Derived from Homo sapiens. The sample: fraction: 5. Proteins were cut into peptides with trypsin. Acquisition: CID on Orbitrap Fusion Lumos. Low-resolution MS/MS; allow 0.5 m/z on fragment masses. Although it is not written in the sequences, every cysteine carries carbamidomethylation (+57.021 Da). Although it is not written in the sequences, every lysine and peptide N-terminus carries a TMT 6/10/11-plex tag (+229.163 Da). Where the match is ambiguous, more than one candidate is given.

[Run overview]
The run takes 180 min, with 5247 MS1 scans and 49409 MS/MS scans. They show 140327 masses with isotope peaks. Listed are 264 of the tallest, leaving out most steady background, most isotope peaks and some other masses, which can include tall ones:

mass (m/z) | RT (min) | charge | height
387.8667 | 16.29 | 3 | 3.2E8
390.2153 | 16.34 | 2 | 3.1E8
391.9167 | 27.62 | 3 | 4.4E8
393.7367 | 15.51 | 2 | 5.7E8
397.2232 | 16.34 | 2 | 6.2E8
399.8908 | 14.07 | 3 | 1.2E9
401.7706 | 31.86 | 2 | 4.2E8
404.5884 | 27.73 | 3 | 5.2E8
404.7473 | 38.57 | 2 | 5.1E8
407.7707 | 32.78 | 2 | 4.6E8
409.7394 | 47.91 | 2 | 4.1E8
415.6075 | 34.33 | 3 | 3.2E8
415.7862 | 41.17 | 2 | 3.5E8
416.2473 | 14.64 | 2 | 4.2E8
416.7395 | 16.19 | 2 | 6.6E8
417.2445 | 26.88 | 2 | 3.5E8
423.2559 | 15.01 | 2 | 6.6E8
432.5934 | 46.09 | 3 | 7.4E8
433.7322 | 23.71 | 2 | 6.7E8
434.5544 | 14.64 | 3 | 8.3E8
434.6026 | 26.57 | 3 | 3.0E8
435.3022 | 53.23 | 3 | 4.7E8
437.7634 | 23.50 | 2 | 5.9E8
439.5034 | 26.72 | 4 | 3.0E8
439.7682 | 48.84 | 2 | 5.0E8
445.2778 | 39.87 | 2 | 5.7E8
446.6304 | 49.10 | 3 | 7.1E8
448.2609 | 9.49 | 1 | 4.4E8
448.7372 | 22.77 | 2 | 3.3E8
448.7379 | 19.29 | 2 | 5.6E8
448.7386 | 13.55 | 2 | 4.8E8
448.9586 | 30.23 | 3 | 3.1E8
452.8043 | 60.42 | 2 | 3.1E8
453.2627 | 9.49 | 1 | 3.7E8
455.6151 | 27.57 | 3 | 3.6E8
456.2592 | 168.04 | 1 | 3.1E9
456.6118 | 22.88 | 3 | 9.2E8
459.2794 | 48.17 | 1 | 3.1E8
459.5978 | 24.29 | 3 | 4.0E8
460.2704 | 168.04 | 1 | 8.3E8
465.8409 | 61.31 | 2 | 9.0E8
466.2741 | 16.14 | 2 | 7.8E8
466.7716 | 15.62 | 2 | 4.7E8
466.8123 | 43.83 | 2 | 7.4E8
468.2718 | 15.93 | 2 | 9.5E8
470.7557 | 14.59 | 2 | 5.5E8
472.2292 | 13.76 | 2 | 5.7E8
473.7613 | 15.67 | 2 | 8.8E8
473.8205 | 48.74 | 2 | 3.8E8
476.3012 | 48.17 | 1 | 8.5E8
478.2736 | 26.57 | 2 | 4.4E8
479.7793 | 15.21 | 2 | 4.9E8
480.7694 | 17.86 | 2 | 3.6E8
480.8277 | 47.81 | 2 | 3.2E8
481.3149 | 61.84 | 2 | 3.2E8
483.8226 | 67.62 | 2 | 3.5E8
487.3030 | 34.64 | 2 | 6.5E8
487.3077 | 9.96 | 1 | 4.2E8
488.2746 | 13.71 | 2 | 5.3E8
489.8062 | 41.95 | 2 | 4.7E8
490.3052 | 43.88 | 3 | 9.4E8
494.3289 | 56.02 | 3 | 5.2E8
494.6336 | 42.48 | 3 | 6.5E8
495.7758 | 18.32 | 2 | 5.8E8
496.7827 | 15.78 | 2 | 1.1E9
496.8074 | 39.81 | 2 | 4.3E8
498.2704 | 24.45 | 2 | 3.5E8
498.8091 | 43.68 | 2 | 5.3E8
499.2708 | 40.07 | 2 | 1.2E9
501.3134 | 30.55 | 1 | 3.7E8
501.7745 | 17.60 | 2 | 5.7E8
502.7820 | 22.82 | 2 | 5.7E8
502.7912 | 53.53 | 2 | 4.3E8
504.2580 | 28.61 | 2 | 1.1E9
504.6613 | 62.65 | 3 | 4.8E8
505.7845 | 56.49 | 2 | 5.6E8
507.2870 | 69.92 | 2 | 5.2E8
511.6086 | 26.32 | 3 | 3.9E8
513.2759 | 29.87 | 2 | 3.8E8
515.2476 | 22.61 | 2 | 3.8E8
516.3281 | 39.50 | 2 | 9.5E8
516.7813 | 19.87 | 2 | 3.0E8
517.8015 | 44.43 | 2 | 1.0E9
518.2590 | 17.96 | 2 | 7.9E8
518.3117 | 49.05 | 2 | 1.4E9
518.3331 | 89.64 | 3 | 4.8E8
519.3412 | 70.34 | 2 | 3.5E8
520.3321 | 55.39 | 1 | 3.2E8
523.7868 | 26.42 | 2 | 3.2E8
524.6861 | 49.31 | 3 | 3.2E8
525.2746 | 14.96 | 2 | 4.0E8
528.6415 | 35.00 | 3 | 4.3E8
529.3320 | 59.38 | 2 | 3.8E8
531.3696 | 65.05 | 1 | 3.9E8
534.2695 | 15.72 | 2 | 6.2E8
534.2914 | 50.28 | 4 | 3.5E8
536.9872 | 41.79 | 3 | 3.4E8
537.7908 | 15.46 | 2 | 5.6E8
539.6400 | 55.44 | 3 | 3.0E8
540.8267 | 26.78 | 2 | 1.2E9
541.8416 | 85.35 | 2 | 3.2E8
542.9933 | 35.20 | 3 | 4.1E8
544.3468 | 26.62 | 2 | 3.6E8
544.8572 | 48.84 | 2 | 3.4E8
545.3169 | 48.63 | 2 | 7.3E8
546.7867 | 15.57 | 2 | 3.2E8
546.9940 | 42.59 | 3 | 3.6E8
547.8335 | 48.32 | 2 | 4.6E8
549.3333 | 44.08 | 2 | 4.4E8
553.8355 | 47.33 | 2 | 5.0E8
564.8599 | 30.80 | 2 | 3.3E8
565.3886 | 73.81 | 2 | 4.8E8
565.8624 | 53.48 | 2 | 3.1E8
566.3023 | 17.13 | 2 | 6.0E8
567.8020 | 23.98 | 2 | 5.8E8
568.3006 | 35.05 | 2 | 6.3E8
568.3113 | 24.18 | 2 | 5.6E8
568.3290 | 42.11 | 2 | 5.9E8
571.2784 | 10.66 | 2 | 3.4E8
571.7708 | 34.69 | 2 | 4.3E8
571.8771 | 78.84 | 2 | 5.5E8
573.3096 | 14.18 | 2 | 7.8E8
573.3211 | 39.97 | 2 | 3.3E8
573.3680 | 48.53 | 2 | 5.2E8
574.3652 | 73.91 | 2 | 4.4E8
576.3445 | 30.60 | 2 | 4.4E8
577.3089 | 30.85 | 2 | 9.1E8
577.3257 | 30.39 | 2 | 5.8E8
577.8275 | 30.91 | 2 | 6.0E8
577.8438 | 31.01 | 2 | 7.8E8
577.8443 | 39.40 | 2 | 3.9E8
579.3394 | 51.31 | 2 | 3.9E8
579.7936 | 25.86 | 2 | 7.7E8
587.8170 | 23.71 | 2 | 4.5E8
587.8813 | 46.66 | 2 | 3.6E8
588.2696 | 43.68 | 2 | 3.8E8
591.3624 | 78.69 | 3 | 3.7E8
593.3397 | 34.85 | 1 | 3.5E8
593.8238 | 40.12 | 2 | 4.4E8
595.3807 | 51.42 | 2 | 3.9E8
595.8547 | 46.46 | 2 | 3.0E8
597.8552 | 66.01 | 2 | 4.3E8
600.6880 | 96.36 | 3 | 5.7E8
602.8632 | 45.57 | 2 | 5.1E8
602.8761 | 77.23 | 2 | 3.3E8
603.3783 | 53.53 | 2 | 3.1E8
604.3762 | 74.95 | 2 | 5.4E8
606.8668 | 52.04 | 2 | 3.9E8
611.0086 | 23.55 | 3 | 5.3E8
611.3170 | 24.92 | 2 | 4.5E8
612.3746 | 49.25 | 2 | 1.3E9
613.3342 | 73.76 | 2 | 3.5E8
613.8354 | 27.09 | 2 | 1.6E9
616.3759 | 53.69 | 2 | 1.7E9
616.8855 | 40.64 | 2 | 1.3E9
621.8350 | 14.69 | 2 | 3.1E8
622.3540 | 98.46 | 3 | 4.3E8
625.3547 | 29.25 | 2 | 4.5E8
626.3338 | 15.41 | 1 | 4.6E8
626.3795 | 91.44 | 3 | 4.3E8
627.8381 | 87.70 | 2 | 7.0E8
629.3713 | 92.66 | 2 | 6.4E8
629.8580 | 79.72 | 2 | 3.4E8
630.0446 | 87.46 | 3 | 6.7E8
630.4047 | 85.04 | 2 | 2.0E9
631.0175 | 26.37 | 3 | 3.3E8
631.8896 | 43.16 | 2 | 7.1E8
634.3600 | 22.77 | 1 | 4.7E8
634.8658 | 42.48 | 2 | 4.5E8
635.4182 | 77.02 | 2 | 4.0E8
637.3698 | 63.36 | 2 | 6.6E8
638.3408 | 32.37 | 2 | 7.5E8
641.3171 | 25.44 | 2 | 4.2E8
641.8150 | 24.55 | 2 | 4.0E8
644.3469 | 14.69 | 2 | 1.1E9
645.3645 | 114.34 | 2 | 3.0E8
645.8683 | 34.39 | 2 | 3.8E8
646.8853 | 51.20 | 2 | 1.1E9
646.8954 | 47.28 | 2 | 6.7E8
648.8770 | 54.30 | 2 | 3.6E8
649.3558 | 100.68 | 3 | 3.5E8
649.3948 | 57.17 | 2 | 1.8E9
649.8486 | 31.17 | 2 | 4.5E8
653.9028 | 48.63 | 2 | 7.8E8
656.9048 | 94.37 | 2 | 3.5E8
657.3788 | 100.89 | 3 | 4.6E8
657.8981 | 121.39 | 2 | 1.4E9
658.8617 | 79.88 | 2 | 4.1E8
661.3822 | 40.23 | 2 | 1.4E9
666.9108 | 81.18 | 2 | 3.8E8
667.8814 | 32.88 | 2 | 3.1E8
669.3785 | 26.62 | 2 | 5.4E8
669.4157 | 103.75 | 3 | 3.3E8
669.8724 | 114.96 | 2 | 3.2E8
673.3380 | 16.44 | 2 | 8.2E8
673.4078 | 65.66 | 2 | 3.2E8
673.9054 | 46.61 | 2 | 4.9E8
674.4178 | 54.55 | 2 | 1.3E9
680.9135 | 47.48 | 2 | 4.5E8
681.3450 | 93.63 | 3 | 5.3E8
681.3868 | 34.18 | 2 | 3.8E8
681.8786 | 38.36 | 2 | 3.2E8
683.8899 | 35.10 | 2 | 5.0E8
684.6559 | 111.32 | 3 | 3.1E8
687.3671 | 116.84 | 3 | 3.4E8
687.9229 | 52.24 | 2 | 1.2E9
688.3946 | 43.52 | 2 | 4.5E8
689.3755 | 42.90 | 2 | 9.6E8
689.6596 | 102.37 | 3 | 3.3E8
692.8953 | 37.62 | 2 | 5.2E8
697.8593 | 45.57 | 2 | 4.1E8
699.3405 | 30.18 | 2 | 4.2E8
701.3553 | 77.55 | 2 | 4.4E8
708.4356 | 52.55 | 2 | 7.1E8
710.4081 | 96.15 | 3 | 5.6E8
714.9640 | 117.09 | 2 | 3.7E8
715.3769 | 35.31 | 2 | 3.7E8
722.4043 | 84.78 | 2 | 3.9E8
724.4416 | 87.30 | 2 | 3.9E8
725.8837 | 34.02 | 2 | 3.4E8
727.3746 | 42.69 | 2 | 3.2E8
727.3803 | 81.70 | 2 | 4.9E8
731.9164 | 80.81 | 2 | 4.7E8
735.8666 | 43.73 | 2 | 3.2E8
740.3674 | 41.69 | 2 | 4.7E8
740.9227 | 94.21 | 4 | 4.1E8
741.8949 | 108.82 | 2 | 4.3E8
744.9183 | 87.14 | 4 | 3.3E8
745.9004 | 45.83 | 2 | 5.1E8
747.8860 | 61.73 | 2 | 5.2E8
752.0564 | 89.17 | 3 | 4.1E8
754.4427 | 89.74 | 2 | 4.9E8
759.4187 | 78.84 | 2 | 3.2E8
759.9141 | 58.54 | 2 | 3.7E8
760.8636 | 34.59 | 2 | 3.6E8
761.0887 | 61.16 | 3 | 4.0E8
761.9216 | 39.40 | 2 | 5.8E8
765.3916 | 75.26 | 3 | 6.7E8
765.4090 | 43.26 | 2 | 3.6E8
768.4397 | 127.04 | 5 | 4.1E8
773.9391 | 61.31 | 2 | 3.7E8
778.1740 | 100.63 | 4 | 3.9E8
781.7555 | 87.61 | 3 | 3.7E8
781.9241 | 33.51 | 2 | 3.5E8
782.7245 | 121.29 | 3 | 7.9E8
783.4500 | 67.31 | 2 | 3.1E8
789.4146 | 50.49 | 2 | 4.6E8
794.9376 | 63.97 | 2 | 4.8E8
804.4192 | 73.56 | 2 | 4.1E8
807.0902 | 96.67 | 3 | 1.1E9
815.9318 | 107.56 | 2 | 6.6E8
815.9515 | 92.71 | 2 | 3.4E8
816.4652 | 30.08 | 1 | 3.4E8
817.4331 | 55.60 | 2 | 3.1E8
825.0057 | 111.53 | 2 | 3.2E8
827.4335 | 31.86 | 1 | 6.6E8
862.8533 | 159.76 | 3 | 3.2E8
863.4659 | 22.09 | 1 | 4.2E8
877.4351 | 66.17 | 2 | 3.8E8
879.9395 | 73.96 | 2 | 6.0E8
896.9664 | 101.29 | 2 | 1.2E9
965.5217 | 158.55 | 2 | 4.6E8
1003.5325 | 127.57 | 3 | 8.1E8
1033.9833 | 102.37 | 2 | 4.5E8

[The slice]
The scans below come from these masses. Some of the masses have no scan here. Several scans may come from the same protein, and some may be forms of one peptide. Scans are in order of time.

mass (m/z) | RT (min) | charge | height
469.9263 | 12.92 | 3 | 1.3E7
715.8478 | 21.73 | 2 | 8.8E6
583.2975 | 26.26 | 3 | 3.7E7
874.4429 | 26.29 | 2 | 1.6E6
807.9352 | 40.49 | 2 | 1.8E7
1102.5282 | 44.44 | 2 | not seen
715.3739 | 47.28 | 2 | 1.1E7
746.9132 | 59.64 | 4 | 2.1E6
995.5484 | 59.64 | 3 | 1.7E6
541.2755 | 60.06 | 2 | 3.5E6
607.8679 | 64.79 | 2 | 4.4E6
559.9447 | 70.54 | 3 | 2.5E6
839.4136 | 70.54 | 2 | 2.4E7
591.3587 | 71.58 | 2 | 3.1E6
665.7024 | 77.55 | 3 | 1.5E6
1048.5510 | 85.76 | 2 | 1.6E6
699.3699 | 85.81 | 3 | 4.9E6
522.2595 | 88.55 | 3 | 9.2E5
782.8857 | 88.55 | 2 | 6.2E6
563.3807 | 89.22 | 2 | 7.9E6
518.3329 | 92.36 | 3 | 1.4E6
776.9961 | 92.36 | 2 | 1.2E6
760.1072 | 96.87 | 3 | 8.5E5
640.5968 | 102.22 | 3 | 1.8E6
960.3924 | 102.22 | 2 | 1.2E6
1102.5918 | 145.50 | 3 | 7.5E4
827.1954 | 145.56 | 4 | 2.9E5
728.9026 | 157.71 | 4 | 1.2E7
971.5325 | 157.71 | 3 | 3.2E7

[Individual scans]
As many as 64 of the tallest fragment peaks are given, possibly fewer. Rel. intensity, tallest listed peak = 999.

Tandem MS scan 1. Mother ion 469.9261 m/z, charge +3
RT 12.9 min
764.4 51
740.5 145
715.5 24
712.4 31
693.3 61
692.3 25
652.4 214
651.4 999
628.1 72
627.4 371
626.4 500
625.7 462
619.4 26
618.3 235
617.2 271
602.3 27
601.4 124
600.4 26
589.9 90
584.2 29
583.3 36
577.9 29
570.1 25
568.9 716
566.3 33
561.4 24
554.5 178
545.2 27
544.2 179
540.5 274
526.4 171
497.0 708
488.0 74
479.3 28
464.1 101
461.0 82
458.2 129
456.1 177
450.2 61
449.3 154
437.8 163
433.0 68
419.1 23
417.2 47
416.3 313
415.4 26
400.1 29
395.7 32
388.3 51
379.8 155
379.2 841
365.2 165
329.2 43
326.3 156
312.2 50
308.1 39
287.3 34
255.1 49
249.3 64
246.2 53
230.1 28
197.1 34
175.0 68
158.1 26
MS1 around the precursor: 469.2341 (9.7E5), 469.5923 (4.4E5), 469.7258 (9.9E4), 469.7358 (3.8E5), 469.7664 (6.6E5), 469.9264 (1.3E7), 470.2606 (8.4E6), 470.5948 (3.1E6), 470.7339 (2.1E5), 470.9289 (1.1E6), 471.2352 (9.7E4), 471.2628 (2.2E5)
Peak labels: y7 = 651.4, b5²⁺ = 379.2, b10²⁺ = 568.9, y10²⁺ = 497.0, b2 = 416.3, b9²⁺ = 540.5, b11²⁺ = 617.2, y7 isotope = 652.4, b3 = 544.2, y6 = 554.5, b7²⁺ = 456.1, b3-H2O = 526.4, y7²⁺ = 326.3, b5-NH3 = 740.5, b4 = 601.4, precursor-H2O³⁺ = 464.1, y1 = 175.0, y9²⁺ = 433.0, a2 = 388.3, b2 isotope = 417.2, y3 = 329.2, b4-H2O = 583.3, b1 = 287.3, y4 = 400.1, y5-H2O = 479.3, b4 isotope = 602.3, b3 isotope = 545.2, y11²⁺ = 561.4
Possible peptides:
1. GEQGRPGPAGPR, 0.99

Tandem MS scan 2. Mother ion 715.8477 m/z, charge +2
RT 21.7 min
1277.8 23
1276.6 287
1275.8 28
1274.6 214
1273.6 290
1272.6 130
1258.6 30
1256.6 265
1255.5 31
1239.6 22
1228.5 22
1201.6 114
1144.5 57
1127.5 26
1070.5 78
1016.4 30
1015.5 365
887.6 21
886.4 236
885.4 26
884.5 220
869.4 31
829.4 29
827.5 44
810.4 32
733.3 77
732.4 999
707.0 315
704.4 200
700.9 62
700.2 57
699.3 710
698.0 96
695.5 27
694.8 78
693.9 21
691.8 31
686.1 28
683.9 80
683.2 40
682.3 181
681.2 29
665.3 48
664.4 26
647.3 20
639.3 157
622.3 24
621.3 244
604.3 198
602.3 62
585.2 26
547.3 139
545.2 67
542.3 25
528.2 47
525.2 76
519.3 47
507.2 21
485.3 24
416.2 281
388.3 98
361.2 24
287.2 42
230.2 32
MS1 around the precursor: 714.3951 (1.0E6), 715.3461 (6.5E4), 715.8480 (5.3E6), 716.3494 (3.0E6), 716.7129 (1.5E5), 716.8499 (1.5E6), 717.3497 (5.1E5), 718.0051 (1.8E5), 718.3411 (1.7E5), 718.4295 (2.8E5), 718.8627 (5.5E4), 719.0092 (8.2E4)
Peak labels: b5 = 732.4, y7 = 699.3, y10 = 1015.5, precursor-H2O²⁺ = 707.0, b2 = 416.2, b11 = 1256.6, b7 = 886.4, y9 = 884.5, a5 = 704.4, b4 = 604.3, y7-NH3 = 682.3, b3 = 547.3, a2 = 388.3, b9 = 1070.5, b5 isotope = 733.3, y5 = 545.2, y6 = 602.3, y7 isotope = 700.2, y11 = 1144.5, y5-NH3 = 528.2, a3 = 519.3, y8 = 827.5, b1 = 287.2, y7-NH3 isotope = 683.2, y8-NH3 = 810.4, b7-NH3 = 869.4, y10 isotope = 1016.4, b6 = 829.4, y7-H2O = 681.2, y9 isotope = 885.4, y6-NH3 = 585.2, y3 = 361.2, b11-NH3 = 1239.6, b7 isotope = 887.6
Possible peptides:
1. GEMGQPGPSGER, 0.99

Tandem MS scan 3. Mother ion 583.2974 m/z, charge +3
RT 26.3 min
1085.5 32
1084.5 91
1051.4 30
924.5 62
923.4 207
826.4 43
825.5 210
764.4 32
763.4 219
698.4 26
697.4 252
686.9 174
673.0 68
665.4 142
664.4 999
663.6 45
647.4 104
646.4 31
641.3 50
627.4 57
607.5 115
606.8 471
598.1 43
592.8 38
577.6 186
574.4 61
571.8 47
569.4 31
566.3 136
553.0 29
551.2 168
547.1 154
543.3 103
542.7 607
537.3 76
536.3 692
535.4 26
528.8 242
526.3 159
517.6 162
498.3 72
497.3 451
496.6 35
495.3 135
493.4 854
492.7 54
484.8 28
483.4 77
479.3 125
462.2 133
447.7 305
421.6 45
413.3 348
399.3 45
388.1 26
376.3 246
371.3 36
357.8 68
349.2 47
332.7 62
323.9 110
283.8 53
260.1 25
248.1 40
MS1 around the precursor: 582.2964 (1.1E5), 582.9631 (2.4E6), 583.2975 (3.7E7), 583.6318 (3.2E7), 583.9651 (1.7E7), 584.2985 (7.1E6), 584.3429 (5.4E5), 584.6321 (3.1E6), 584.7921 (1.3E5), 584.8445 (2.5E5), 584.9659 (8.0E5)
Peak labels: y3 = 664.4, b6²⁺ = 493.4, y2 = 536.3, b7²⁺ = 542.7, b8²⁺ = 606.8, b5²⁺ = 413.3, b4 = 697.4, y1 = 376.3, y4 = 763.4, b5 = 825.5, y5 = 923.4, precursor-H2O³⁺ = 577.6, b9²⁺ = 686.9, y6²⁺ = 526.3, y3 isotope = 665.4, b3 = 566.3, b2 = 495.3, y5²⁺ = 462.2, y3-NH3 = 647.4, b7 = 1084.5, y2 isotope = 537.3, y5 isotope = 924.5, y3²⁺ = 332.7, y8²⁺ = 627.4, b3²⁺ = 283.8, b4²⁺ = 349.2, b5 isotope = 826.4, b2²⁺ = 248.1, y4 isotope = 764.4, b7 isotope = 1085.5, y3-H2O = 646.4, b4 isotope = 698.4
Possible peptides:
1. QHAMQCVQCK, 0.99

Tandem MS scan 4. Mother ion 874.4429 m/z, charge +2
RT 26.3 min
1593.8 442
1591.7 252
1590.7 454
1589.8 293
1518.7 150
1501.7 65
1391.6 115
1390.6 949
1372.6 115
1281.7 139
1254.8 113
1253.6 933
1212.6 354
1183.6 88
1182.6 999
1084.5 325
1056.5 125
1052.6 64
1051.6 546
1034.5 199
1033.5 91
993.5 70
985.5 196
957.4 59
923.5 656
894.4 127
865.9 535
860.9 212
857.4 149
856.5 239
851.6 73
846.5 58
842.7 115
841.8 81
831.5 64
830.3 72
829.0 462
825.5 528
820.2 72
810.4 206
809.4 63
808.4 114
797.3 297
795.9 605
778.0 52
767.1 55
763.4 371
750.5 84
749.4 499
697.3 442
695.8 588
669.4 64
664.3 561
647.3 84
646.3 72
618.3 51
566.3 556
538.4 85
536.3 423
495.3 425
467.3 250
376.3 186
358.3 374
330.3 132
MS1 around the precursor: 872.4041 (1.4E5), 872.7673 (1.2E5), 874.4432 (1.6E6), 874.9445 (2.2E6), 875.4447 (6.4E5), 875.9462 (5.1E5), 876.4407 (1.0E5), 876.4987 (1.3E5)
Same neutral mass as scan 3, at another charge and at about the same time. Shared peaks include that scan's b4, b5, b7, y1, y2, y3, y4 and y5.
Peak labels: y7 = 1182.6, y9 = 1390.6, y8 = 1253.6, y5 = 923.5, y9²⁺ = 695.8, y3 = 664.3, b3 = 566.3, y6 = 1051.6, precursor-H2O²⁺ = 865.9, b5 = 825.5, b4 = 697.3, b2 = 495.3, y2 = 536.3, b1 = 358.3, y4 = 763.4, b8 = 1212.6, b7 = 1084.5, a2 = 467.3, y6-NH3 = 1034.5, b6 = 985.5, y1 = 376.3, a1 = 330.3, a7 = 1056.5, y9 isotope = 1391.6, b9 = 1372.6, b5-NH3 = 808.4, y6-H2O = 1033.5, y7 isotope = 1183.6, a3 = 538.4, y3-NH3 = 647.3, y3-H2O = 646.3, y6 isotope = 1052.6, a4 = 669.4, b5-NH3 isotope = 809.4, a6 = 957.4
Possible peptides:
1. QHAMQCVQCK, 0.99

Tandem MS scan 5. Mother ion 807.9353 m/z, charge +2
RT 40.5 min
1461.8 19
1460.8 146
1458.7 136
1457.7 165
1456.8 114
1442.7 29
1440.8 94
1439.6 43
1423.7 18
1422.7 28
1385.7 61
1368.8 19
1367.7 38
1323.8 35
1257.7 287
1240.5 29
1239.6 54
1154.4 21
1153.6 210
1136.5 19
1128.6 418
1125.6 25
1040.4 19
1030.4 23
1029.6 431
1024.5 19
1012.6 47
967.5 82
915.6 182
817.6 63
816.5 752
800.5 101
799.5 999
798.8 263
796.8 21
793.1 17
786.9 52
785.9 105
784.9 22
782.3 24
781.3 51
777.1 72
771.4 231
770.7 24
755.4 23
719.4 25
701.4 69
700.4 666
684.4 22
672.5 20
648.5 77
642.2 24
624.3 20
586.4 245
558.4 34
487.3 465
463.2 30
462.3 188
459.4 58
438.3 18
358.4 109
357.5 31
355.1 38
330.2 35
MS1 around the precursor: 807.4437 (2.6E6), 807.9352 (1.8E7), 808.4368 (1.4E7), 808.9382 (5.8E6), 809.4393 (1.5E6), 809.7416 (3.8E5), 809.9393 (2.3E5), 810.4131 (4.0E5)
Peak labels: y8 = 816.5, b4 = 700.4, b2 = 487.3, y10 = 1029.6, y11 = 1128.6, y12 = 1257.7, precursor-H2O²⁺ = 798.8, b3 = 586.4, a5 = 771.4, b9 = 1153.6, y4 = 462.3, y9 = 915.6, b1 = 358.4, b12 = 1440.8, b7 = 967.5, y6 = 648.5, y8 isotope = 817.6, a2 = 459.4, y12-H2O = 1239.6, y10-NH3 = 1012.6, b11-H2O = 1323.8, a1 = 330.2, a3 = 558.4, y4 isotope = 463.2, y12-H2O isotope = 1240.5, a9 = 1125.6, y7 = 719.4, a4 = 672.5, b8 = 1024.5
Possible peptides:
1. QEVNVPAGETSVR, 0.99

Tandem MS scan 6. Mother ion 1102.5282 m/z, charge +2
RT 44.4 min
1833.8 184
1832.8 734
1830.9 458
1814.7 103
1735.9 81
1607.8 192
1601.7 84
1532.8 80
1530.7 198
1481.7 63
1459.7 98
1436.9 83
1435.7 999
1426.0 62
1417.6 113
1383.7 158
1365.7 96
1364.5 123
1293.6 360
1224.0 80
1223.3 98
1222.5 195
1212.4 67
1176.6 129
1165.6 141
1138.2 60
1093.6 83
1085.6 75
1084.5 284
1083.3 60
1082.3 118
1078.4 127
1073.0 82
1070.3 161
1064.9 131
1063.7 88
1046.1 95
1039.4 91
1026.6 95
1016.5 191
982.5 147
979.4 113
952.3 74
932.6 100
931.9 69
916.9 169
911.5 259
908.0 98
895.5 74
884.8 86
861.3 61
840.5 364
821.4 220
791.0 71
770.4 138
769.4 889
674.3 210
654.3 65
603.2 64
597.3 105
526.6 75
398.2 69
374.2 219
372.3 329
Peak labels: y17 = 1435.7, b7 = 769.4, y22 = 1832.8, b20 = 1830.9, b8 = 840.5, y15 = 1293.6, b2 = 372.3, b9 = 911.5, y9 = 821.4, y4 = 374.2, y8 = 674.3, b16 = 1530.7, y14 = 1222.5, y19 = 1607.8, y22 isotope = 1833.8, y22²⁺ = 916.9, b15 = 1383.7, b10 = 982.5, y13 or b13-H2O = 1165.6, b7 isotope = 770.4, y12 = 1078.4, y16 = 1364.5, y17-H2O = 1417.6, b5 = 597.3, y22-H2O²⁺ = 908.0, b11 = 1039.4, b17 = 1601.7, precursor-H2O²⁺ = 1093.6, y21 = 1735.9, y23²⁺ = 952.3, b6 = 654.3, y7 = 603.2
Possible peptides:
1. AAPGAGDAAAGSGAEFAGGDGAAR, 0.99

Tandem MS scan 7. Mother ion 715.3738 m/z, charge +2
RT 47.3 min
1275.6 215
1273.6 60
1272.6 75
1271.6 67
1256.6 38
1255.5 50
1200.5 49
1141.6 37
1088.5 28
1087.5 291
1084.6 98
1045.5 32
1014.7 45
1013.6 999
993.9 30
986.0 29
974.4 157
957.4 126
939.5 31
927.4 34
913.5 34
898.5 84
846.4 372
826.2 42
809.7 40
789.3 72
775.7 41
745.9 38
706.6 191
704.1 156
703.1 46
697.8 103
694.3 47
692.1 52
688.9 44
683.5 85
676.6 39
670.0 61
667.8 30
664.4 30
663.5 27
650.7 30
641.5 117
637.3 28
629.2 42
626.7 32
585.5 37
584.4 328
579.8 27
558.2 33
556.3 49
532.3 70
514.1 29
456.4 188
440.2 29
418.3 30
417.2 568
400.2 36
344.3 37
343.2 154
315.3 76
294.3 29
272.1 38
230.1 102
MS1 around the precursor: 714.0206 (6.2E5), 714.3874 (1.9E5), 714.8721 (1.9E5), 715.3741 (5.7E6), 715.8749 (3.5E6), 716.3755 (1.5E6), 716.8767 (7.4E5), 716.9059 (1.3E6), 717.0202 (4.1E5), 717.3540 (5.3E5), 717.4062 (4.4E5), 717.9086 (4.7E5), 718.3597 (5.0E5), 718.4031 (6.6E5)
Peak labels: b7 = 1013.6, y4 = 417.2, y8 = 846.4, b3 = 584.4, y10 = 1087.5, precursor-H2O²⁺ = 706.6, b2 = 456.4, y9 = 974.4, b1 = 343.2, y9-NH3 = 957.4, b4 = 641.5, b8 = 1084.6, b6 = 898.5, a1 = 315.3, y7 = 789.3, y5 = 532.3, b10 = 1255.5, b7 isotope = 1014.7, y2-NH3 = 272.1, b10 isotope = 1256.6, b9 = 1141.6, b3 isotope = 585.5, y4-NH3 = 400.2, y4 isotope = 418.3, y10 isotope = 1088.5
Possible peptides:
1. LLQGPCDAGNR, 0.99

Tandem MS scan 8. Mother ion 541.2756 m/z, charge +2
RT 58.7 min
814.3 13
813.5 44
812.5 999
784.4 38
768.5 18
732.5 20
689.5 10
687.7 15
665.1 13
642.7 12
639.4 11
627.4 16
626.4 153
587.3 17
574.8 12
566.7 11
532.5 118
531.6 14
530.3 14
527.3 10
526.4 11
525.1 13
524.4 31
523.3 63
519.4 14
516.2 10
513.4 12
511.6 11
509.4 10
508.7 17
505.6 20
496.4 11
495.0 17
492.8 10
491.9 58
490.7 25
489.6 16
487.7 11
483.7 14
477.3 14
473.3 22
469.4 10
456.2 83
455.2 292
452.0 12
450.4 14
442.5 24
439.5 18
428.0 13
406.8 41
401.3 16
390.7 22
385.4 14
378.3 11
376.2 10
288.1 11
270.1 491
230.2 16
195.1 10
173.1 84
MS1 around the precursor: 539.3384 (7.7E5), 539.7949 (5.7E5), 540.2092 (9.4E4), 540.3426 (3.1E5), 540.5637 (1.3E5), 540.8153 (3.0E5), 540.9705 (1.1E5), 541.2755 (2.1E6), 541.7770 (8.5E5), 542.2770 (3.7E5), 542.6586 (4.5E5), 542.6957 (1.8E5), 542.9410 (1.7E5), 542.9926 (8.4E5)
Peak labels: b4 = 812.5, y3 = 270.1, b5²⁺ = 455.2, b3 = 626.4, precursor-H2O²⁺ = 532.5, y2 = 173.1, y4 = 456.2, b4 isotope = 813.5, b4²⁺ = 406.8, a4 = 784.4, b3 isotope = 627.4
Possible peptides:
1. QMHWPPG, 0.30

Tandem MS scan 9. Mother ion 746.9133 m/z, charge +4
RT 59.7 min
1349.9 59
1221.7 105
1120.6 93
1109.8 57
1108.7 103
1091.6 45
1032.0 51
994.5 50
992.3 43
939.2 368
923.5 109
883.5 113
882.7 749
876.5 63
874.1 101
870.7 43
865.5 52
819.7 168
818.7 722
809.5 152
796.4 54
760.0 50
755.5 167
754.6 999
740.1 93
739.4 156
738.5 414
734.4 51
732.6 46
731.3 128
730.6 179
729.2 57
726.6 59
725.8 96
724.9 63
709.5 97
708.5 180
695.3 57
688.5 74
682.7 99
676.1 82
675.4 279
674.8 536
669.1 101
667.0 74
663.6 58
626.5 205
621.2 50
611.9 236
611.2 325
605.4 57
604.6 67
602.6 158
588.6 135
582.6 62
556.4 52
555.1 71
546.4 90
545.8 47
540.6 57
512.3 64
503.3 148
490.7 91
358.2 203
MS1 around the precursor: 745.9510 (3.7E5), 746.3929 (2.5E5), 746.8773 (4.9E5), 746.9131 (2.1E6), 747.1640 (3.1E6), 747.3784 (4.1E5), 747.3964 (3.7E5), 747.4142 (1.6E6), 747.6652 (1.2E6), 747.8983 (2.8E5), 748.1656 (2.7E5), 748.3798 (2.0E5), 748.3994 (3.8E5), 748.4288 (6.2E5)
Peak labels: y13²⁺ = 754.6, y15²⁺ = 882.7, y14²⁺ = 818.7, y16²⁺ = 939.2, b11²⁺ = 675.4, y16³⁺ = 626.5, b1 = 358.2, b5 = 708.5, b12-H2O²⁺ = 730.6, b6 = 809.5, y13³⁺ = 503.3, b7 = 923.5, b10 = 1221.7, b9 = 1108.7, y17³⁺ = 669.1, b5 isotope = 709.5, b3 = 512.3, b11 = 1349.9, b9 isotope = 1109.8, y5 = 865.5, b9-NH3 = 1091.6
Possible peptides:
1. QPGPVTNGQLQQPTTGAASGGYIKR, 0.99

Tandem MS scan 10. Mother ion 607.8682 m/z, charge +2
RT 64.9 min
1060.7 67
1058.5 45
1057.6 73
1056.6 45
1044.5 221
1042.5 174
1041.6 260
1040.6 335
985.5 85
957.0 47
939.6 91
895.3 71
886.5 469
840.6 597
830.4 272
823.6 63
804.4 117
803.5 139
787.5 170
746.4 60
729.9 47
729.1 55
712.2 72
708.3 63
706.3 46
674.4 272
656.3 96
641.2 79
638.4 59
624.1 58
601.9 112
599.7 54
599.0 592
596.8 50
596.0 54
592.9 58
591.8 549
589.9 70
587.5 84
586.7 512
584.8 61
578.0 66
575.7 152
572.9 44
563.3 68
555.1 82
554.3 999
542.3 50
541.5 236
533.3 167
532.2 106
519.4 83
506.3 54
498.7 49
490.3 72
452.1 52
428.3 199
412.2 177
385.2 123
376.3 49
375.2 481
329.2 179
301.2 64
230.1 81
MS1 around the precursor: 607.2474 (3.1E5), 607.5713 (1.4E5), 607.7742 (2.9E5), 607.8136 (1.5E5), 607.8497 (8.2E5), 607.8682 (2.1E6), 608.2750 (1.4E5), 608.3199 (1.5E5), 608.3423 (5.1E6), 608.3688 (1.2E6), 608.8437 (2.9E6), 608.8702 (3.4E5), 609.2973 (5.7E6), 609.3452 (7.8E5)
Peak labels: b6 = 840.6, precursor-H2O²⁺ = 599.0, y3 = 375.2, y8 = 886.5, b8 = 1040.6, y6 = 674.4, b8 isotope = 1041.6, b3 = 541.5, b2 = 428.3, b1 = 329.2, y7 = 787.5, y7-H2O²⁺ = 385.2, y6-H2O = 656.3, b7 = 939.6, y4 = 490.3, b4 = 638.4, b3 isotope = 542.3, y3 isotope = 376.3
Possible peptides:
1. VVLPSDVTR, 0.99

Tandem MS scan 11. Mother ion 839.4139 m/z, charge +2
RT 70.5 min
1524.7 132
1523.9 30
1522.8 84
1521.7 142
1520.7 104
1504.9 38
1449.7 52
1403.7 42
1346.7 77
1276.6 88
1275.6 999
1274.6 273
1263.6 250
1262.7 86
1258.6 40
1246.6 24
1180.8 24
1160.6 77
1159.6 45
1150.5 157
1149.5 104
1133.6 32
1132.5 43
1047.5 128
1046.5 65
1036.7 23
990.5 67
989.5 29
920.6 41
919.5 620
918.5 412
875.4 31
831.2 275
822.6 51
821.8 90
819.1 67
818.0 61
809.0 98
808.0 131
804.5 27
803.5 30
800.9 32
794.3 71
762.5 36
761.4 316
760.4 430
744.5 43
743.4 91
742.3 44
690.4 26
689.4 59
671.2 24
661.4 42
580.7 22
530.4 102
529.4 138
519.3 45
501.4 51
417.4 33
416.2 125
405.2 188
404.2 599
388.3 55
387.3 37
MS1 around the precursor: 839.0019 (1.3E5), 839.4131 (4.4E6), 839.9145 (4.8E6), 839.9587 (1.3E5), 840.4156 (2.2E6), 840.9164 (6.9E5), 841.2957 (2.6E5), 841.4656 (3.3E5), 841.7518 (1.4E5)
Peak labels: y4 = 404.2, y7 = 760.4, b5 = 918.5, precursor-NH3²⁺ = 831.2, b8 = 1274.6, y4 isotope = 405.2, b2 = 529.4, b1 = 416.2, y10 = 1149.5, y7-NH3 = 743.4, y11 = 1262.7, b6 = 1046.5, b3 = 689.4, a1 = 388.3, a2 = 501.4, y5 = 519.3, b7 = 1159.6, y7-H2O = 742.3, y10-NH3 = 1132.5, y7-NH3 isotope = 744.5, a3 = 661.4, b1 isotope = 417.4, y10-NH3 isotope = 1133.6, y8 = 875.4, b4 = 803.5, y9 = 989.5, b3 isotope = 690.4
Possible peptides:
1. WLCNDQIDAGTR, 0.99

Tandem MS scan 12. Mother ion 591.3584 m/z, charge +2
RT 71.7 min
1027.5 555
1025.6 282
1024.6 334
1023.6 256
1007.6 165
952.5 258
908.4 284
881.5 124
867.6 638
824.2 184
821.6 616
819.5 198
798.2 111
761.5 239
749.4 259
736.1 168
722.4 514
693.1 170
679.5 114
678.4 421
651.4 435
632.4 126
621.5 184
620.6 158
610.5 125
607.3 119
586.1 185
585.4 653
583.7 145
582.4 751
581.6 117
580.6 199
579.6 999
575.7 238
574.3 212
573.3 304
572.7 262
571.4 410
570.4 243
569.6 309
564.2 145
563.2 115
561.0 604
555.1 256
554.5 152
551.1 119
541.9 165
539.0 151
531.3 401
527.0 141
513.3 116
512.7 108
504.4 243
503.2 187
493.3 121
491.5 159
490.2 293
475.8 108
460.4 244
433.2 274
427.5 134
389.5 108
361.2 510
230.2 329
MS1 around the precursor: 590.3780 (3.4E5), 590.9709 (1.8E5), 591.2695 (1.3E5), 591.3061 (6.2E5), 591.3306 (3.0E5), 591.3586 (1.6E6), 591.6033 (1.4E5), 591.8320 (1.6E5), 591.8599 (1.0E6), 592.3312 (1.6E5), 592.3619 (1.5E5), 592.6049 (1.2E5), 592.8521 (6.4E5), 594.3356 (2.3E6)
Peak labels: precursor-H2O²⁺ = 582.4, y6 = 821.6, y5 = 722.4, b1 = 361.2, y4 = 651.4, b4 = 678.4, b3 = 531.3, y2 = 433.2, b5 = 749.4, b2 = 460.4, y3 = 504.4, b3-H2O = 513.3, b4 isotope = 679.5
Possible peptides:
1. MVAFAGK, 0.95

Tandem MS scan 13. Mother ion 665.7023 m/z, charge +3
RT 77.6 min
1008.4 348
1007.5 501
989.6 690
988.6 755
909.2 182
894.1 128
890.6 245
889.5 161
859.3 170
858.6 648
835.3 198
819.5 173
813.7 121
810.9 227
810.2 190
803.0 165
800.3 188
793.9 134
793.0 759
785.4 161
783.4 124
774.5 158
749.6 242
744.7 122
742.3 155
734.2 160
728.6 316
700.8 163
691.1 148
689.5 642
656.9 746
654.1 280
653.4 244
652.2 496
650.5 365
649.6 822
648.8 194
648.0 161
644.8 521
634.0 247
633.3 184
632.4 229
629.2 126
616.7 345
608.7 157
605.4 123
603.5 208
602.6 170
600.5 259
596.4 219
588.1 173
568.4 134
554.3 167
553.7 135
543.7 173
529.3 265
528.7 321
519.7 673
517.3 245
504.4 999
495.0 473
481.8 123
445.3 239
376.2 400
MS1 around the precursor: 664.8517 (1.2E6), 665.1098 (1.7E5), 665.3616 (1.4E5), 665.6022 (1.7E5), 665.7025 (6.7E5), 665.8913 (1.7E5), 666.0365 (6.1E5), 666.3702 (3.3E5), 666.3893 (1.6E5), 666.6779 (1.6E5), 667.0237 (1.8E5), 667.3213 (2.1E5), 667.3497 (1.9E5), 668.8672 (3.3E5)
Peak labels: y7²⁺ = 504.4, b8 = 988.6, y7 = 1007.5, b8²⁺ = 495.0, y1 = 376.2, y7 isotope = 1008.4, b7²⁺ or b3 = 445.3, y3 = 596.4, b7 = 889.5, b6 = 742.3, y8²⁺ = 553.7
Possible peptides:
1. SAGTPVFVPEQGGYK, 0.99

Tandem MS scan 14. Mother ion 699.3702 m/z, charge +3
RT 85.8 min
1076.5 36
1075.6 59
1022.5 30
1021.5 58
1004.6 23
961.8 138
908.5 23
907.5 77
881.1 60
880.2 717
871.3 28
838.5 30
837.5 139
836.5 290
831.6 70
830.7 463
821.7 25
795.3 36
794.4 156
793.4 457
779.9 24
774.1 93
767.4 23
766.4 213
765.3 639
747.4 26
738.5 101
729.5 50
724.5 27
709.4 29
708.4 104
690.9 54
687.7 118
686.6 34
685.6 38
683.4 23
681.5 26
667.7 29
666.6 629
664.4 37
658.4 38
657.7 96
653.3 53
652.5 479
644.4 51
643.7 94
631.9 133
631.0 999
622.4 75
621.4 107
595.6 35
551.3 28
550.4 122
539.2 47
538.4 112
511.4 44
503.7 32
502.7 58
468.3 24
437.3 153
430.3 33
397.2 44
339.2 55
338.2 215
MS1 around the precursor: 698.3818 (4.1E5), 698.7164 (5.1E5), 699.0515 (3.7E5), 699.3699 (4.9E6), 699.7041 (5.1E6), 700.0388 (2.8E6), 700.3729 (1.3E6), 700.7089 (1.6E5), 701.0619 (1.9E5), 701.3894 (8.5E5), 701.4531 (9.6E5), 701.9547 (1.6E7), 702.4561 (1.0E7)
Peak labels: b11²⁺ = 631.0, b17²⁺ = 880.2, y7 = 765.3, b12²⁺ = 666.6, y14²⁺ = 652.5, b16²⁺ = 830.7, b5 = 793.4, y8 = 836.5, y2 = 338.2, y7 isotope = 766.4, b5 isotope = 794.4, y3 = 437.3, y8 isotope = 837.5, b18²⁺ = 961.8, y4 = 550.4, y5 = 621.4, y6 = 708.4, b14²⁺ = 738.5, b15²⁺ = 774.1, y9 = 907.5, b9 = 1075.6, y10 = 1021.5, y10²⁺ = 511.4, b4 = 664.4, b9 isotope = 1076.5, b2 = 430.3, y10 isotope = 1022.5, y6 isotope = 709.4, y4 isotope = 551.3, b8 = 1004.6, y9 isotope = 908.5
Possible peptides:
1. TVSFEPGGANAAGSALVYR, 0.99

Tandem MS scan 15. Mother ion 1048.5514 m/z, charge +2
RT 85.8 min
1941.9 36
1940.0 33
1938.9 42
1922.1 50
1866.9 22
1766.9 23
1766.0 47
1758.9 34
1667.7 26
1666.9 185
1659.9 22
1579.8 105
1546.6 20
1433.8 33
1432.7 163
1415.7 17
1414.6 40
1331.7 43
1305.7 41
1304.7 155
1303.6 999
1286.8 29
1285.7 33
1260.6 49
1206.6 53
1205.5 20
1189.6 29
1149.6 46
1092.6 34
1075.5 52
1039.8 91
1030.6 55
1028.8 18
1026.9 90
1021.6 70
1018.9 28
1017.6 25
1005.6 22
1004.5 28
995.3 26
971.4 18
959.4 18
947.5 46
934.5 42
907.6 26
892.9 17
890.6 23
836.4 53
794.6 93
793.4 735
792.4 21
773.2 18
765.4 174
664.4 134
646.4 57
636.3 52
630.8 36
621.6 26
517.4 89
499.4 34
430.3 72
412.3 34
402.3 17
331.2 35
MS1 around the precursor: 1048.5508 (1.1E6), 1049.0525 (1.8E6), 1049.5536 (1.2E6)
The same neutral mass as scan 14, at another charge and at about the same time. Shared peaks include that scan's b2, b4, b5, y7, y8, y9 and y10.
Peak labels: y14 = 1303.6, b5 = 793.4, y17 = 1666.9, y7 = 765.4, y15 = 1432.7, y14 isotope = 1304.7, b4 = 664.4, y16 = 1579.8, b5 isotope = 794.6, precursor-H2O²⁺ = 1039.8, b3 = 517.4, b2 = 430.3, y10 = 1021.6, b4-H2O = 646.4, y8 = 836.4, y13 = 1206.6, a4 = 636.3, b18 = 1922.1, b11 = 1260.6, y18 = 1766.0, y12 = 1149.6, b7 = 947.5, b12 = 1331.7, y15-H2O = 1414.6, b1 = 331.2, b3-H2O = 499.4, b2-H2O = 412.3, y11 = 1092.6, b17 = 1758.9, y14-H2O = 1285.7, y15 isotope = 1433.8, y14-H2O isotope = 1286.8, y17 isotope = 1667.7, y9 = 907.6, y18 isotope = 1766.9, b6 = 890.6, b16 = 1659.9, a2 = 402.3
Possible peptides:
1. TVSFEPGGANAAGSALVYR, 0.99

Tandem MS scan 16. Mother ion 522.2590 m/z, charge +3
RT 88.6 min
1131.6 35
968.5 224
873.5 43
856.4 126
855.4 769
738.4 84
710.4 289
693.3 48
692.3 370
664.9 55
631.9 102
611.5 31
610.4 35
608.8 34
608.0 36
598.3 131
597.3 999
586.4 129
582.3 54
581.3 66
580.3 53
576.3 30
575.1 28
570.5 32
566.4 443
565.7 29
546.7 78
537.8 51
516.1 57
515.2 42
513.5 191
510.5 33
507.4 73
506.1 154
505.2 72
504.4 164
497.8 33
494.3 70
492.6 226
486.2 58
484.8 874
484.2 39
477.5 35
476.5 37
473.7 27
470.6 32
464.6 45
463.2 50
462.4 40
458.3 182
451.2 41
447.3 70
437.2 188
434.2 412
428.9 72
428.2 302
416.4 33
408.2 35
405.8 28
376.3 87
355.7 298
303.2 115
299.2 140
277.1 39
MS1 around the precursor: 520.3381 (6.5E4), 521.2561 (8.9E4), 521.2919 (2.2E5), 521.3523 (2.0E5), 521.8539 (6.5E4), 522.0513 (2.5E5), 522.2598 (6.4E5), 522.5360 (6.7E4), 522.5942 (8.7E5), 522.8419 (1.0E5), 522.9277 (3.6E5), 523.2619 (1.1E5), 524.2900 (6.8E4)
Peak labels: y4 = 597.3, b6²⁺ = 484.8, b5 = 855.4, b7²⁺ = 566.4, y3 = 434.2, b4 = 692.3, b5²⁺ = 428.2, y5²⁺ = 355.7, y5 = 710.4, b6 = 968.5, y6²⁺ = 437.2, y4²⁺ = 299.2, y4 isotope = 598.3, b5 isotope = 856.4, y2 = 303.2, b8²⁺ = 631.9, y4-NH3 = 580.3, y6 = 873.5, b7 = 1131.6
Possible peptides:
1. FDEAYIYMQR, 0.99

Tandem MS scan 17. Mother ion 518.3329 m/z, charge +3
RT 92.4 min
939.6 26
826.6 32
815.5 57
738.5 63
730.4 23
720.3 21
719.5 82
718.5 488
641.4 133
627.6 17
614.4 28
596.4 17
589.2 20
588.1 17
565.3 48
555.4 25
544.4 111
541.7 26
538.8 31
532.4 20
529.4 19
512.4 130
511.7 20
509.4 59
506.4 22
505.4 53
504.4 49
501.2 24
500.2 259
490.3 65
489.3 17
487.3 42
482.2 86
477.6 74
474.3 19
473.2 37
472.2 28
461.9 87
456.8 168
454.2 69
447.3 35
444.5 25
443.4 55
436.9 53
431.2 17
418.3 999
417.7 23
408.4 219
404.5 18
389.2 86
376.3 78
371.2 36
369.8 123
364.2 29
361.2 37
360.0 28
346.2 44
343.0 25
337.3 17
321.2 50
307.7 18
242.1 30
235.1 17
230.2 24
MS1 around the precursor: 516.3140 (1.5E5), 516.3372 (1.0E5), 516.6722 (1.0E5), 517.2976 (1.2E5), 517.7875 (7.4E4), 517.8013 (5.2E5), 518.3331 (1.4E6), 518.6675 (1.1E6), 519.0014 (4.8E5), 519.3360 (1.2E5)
Peak labels: y6²⁺ = 418.3, b4 = 718.5, y7²⁺ = 500.2, b5²⁺ = 408.4, b6²⁺ = 456.8, y4 = 641.4, precursor-H2O³⁺ = 512.4, y5²⁺ = 369.8, y3 = 544.4, b4 isotope = 719.5, y1 = 376.3, y5 = 738.5, b5 = 815.5, b7²⁺ = 505.4, y2 = 447.3, b3 = 555.4
Possible peptides:
1. LIVYPPPPAK, 0.99

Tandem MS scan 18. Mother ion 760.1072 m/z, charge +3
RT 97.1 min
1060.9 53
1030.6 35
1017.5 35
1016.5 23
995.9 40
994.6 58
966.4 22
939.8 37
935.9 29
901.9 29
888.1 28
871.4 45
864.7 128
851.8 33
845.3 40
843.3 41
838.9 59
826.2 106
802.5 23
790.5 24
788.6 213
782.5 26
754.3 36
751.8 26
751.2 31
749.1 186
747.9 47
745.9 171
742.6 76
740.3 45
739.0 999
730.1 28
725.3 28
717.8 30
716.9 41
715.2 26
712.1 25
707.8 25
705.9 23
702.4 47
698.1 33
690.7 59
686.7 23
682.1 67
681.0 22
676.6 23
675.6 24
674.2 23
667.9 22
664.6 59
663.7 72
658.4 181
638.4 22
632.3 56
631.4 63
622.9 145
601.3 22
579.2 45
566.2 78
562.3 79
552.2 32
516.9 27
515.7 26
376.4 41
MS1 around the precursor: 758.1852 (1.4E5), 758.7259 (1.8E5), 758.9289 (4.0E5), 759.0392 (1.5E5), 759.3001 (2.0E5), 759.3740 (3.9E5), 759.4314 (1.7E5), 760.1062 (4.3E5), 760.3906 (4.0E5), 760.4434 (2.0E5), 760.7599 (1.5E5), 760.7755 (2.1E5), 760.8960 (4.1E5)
Peak labels: y9²⁺ = 739.0, y4 = 788.6, y3-NH3 = 658.4, b10²⁺ = 745.9, y2 = 562.3, y1 = 376.4, y6 = 1030.6
Possible peptides:
1. SQLMLWIM[Oxidation]ELILWK, 0.25
2. SQLM[Oxidation]LWIMELILWK, 0.20
The peaks do not settle the modification site.

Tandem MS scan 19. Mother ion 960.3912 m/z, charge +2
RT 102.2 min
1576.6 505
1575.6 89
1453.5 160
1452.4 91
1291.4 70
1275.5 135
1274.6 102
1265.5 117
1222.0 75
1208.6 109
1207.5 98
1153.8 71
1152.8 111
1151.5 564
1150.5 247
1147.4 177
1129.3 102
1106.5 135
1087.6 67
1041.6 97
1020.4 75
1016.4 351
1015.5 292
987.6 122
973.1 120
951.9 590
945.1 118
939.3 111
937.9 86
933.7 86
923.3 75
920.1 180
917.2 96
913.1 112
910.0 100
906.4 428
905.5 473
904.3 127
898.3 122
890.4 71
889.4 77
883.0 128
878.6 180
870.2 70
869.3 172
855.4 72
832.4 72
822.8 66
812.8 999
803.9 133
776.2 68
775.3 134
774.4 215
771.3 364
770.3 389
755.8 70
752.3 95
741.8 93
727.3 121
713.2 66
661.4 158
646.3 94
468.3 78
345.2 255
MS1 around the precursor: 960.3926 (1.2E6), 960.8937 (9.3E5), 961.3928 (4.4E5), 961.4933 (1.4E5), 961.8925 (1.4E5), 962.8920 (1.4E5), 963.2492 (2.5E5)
Peak labels: b7 = 905.5, y9 = 770.3, y12 = 1015.5, b1 = 345.2, b10 = 1150.5, b6 = 774.4, b6 isotope = 775.3, y15 = 1274.6, b11 = 1207.5, y9-H2O = 752.3, b4 = 646.3, y18 = 1575.6, y5 = 468.3, y8 = 713.2
Possible peptides:
1. DPGM[Oxidation]GAMGGMGGGMGGGMF, 0.90

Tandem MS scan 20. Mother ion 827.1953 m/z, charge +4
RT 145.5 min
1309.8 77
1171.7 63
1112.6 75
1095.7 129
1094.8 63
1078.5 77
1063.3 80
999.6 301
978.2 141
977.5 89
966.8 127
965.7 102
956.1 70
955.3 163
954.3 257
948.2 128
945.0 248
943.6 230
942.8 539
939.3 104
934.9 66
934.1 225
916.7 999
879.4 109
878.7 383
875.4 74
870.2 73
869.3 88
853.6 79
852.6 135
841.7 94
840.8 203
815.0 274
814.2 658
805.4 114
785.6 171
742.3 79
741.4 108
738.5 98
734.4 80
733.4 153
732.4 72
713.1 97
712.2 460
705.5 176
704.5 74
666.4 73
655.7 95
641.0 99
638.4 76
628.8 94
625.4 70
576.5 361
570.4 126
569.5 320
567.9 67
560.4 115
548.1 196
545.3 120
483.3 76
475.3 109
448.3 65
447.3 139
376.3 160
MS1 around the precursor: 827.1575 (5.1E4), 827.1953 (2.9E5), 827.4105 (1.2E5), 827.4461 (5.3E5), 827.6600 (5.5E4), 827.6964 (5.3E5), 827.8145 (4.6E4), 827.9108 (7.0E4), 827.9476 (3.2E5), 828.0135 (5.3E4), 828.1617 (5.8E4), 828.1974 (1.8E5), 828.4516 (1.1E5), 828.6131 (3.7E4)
Peak labels: y13²⁺ = 814.2, y15²⁺ = 942.8, b10²⁺ = 712.2, y14²⁺ = 878.7, y9²⁺ = 576.5, b3 = 569.5, b12²⁺ = 840.8, y11²⁺ = 705.5, y12²⁺ = 785.6, y1 = 376.3, y2 = 447.3, b5 = 852.6, b3 isotope = 570.4, y3 = 560.4, b6 = 965.7, y10²⁺ = 641.0, y15³⁺ = 628.8, b13²⁺ = 869.3, y17²⁺ = 1063.3, b5 isotope = 853.6, b9 = 1309.8, a4 = 638.4, b4 = 666.4, b7 = 1094.8
Possible peptides:
1. LLLPWLESQIQEGCEEPATHNALAK, 0.99

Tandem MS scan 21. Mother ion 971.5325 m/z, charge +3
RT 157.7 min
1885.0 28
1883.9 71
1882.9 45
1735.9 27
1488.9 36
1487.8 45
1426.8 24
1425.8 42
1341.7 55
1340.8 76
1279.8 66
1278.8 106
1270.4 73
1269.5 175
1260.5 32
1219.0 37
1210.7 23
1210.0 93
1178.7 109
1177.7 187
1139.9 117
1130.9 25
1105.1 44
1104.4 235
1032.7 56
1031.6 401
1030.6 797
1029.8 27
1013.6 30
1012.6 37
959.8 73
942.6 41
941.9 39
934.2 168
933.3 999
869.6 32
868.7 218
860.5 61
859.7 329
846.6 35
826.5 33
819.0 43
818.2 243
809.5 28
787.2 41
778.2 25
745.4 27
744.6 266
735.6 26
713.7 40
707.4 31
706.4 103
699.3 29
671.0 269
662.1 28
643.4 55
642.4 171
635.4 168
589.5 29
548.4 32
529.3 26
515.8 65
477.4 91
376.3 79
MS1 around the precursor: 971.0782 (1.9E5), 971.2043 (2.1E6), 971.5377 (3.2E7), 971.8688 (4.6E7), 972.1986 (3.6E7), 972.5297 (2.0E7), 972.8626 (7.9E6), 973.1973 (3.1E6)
Peak labels: b16-H2O²⁺ = 933.3, y8 = 1030.6, y8 isotope = 1031.6, b15-H2O²⁺ = 859.7, b12²⁺ = 671.0, b13²⁺ = 744.6, b14²⁺ = 818.2, b19²⁺ = 1104.4, b15²⁺ = 868.7, y9 = 1177.7, b23²⁺ = 1269.5, b4 = 642.4, y4 = 635.4, b20²⁺ = 1139.9, y9 isotope = 1178.7, y10 = 1278.8, y5 = 706.4, b22-H2O²⁺ = 1210.0, y2 = 477.4, y1 = 376.3, b12 = 1340.8, y10 isotope = 1279.8, y8²⁺ = 515.8, b12 isotope = 1341.7, b4 isotope = 643.4, b16 = 1882.9, b13 = 1487.8, y11 = 1425.8, y12²⁺ = 787.2, y11²⁺ = 713.7, b16²⁺ = 941.9, y8-H2O = 1012.6, b13 isotope = 1488.9, b6 = 826.5, y3 = 548.4, y5 isotope = 707.4, y9²⁺ = 589.5, b15 = 1735.9, b3 = 529.3, y11 isotope = 1426.8
Possible peptides:
1. ALDLPSSGEGLAFFTFPNIASATK, 0.99

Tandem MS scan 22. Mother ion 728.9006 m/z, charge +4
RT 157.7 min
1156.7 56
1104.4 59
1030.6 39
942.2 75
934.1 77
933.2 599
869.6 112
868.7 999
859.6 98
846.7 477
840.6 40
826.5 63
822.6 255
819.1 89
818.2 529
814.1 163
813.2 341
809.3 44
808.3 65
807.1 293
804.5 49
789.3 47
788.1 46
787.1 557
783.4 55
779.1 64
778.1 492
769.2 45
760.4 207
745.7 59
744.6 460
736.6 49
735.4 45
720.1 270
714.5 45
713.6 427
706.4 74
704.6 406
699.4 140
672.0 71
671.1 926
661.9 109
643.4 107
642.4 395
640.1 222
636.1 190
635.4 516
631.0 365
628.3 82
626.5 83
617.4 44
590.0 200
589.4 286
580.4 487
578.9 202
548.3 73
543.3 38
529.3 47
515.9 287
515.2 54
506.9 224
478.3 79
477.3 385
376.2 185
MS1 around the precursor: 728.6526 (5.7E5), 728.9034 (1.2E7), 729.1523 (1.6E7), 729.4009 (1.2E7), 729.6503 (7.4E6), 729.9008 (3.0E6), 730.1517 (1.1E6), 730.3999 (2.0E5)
Same neutral mass as scan 21, in a different charge state and at about the same time. Recurring here: that scan's y3, y4, y5, y8, y8²⁺, y9²⁺, y11²⁺ and y12²⁺.
Peak labels: b15²⁺ = 868.7, b12²⁺ = 671.1, b16-H2O²⁺ or y7 = 933.2, y12²⁺ = 787.1, b14²⁺ = 818.2, y4 = 635.4, b13²⁺ = 744.6, y11²⁺ = 713.6, b4 = 642.4, y2 = 477.3, y8²⁺ = 515.9, y9²⁺ = 589.4, y13²⁺ = 822.6, y10²⁺ = 640.1, b10²⁺ = 578.9, y1 = 376.2, b12-H2O²⁺ = 661.9, b4 isotope = 643.4, b15-H2O²⁺ = 859.6, y2 isotope = 478.3, b16²⁺ = 942.2, y5 = 706.4, y3 = 548.3, b6 = 826.5, b10 = 1156.7, b3 = 529.3, b13-H2O²⁺ = 735.4, y4-H2O = 617.4, y8 = 1030.6
Possible peptides:
1. ALDLPSSGEGLAFFTFPNIASATK, 0.99

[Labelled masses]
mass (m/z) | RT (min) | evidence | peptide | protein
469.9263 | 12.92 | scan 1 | GEQGRPGPAGPR | COL7A1
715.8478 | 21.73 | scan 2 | GEMGQPGPSGER | COL7A1
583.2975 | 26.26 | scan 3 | QHAMQCVQCK | FHL2
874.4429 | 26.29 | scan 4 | QHAMQCVQCK | FHL2
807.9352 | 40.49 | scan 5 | QEVNVPAGETSVR | COL7A1
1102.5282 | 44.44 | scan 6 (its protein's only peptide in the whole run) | AAPGAGDAAAGSGAEFAGGDGAAR | SLC27A3 (rests on one peptide)
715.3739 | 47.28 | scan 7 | LLQGPCDAGNR | UNC45A
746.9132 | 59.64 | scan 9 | QPGPVTNGQLQQPTTGAASGGYIKR | SNAP23
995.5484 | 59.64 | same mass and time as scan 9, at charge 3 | QPGPVTNGQLQQPTTGAASGGYIKR | SNAP23
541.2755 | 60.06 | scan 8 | QMHWPPG (only a guess) | HINT1, if the peptide is right
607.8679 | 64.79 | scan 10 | VVLPSDVTR | COL7A1
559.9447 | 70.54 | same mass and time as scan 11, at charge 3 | WLCNDQIDAGTR | UNC45A
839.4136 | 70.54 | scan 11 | WLCNDQIDAGTR | UNC45A
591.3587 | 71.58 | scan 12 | MVAFAGK | CHST3
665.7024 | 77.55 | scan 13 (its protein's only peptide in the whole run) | SAGTPVFVPEQGGYK | TRAF3 (rests on one peptide)
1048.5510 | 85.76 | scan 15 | TVSFEPGGANAAGSALVYR | CHST3
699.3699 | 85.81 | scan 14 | TVSFEPGGANAAGSALVYR | CHST3
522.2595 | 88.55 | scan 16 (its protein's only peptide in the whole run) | FDEAYIYMQR | TTC19 (rests on one peptide)
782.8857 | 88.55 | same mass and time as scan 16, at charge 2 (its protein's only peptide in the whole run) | FDEAYIYMQR | TTC19 (rests on one peptide)
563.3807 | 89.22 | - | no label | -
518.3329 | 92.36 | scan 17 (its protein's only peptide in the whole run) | LIVYPPPPAK | SENP6 (rests on one peptide)
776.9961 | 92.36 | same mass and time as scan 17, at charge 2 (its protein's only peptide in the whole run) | LIVYPPPPAK | SENP6 (rests on one peptide)
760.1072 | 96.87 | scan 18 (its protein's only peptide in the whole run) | SQLMLWIM[Oxidation]ELILWK (only a guess) | Putative uncharacterized protein FLJ42102 (Q6ZVU0), if the peptide is right (rests on one peptide)
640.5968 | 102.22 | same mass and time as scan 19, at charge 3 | DPGM[Oxidation]GAMGGMGGGMGGGMF | HSPD1
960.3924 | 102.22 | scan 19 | DPGM[Oxidation]GAMGGMGGGMGGGMF | HSPD1
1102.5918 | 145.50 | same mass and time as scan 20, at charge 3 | LLLPWLESQIQEGCEEPATHNALAK | CLTCL1
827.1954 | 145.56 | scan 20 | LLLPWLESQIQEGCEEPATHNALAK | CLTCL1
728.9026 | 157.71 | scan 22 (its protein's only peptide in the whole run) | ALDLPSSGEGLAFFTFPNIASATK | HMOX1 (rests on one peptide)
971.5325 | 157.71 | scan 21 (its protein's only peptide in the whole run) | ALDLPSSGEGLAFFTFPNIASATK | HMOX1 (rests on one peptide)

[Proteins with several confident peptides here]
- Scans 1, 2, 5 and 10: 4 peptides of Collagen alpha-1(VII) chain (COL7A1, Q02388). These scans cover residues 281-293, 460-468, 2413-2424 and 2766-2777 of its 2944 residues.
- Scans 7 and 11: 2 peptides of Protein unc-45 homolog A (UNC45A, Q9H3U1). These scans cover residues 421-431 and 533-544 of its 944 residues.
- Scans 12, 14 and 15: 2 peptides of Carbohydrate sulfotransferase 3 (CHST3, Q7LGC8). These scans cover residues 171-189 and 311-317 of its 479 residues.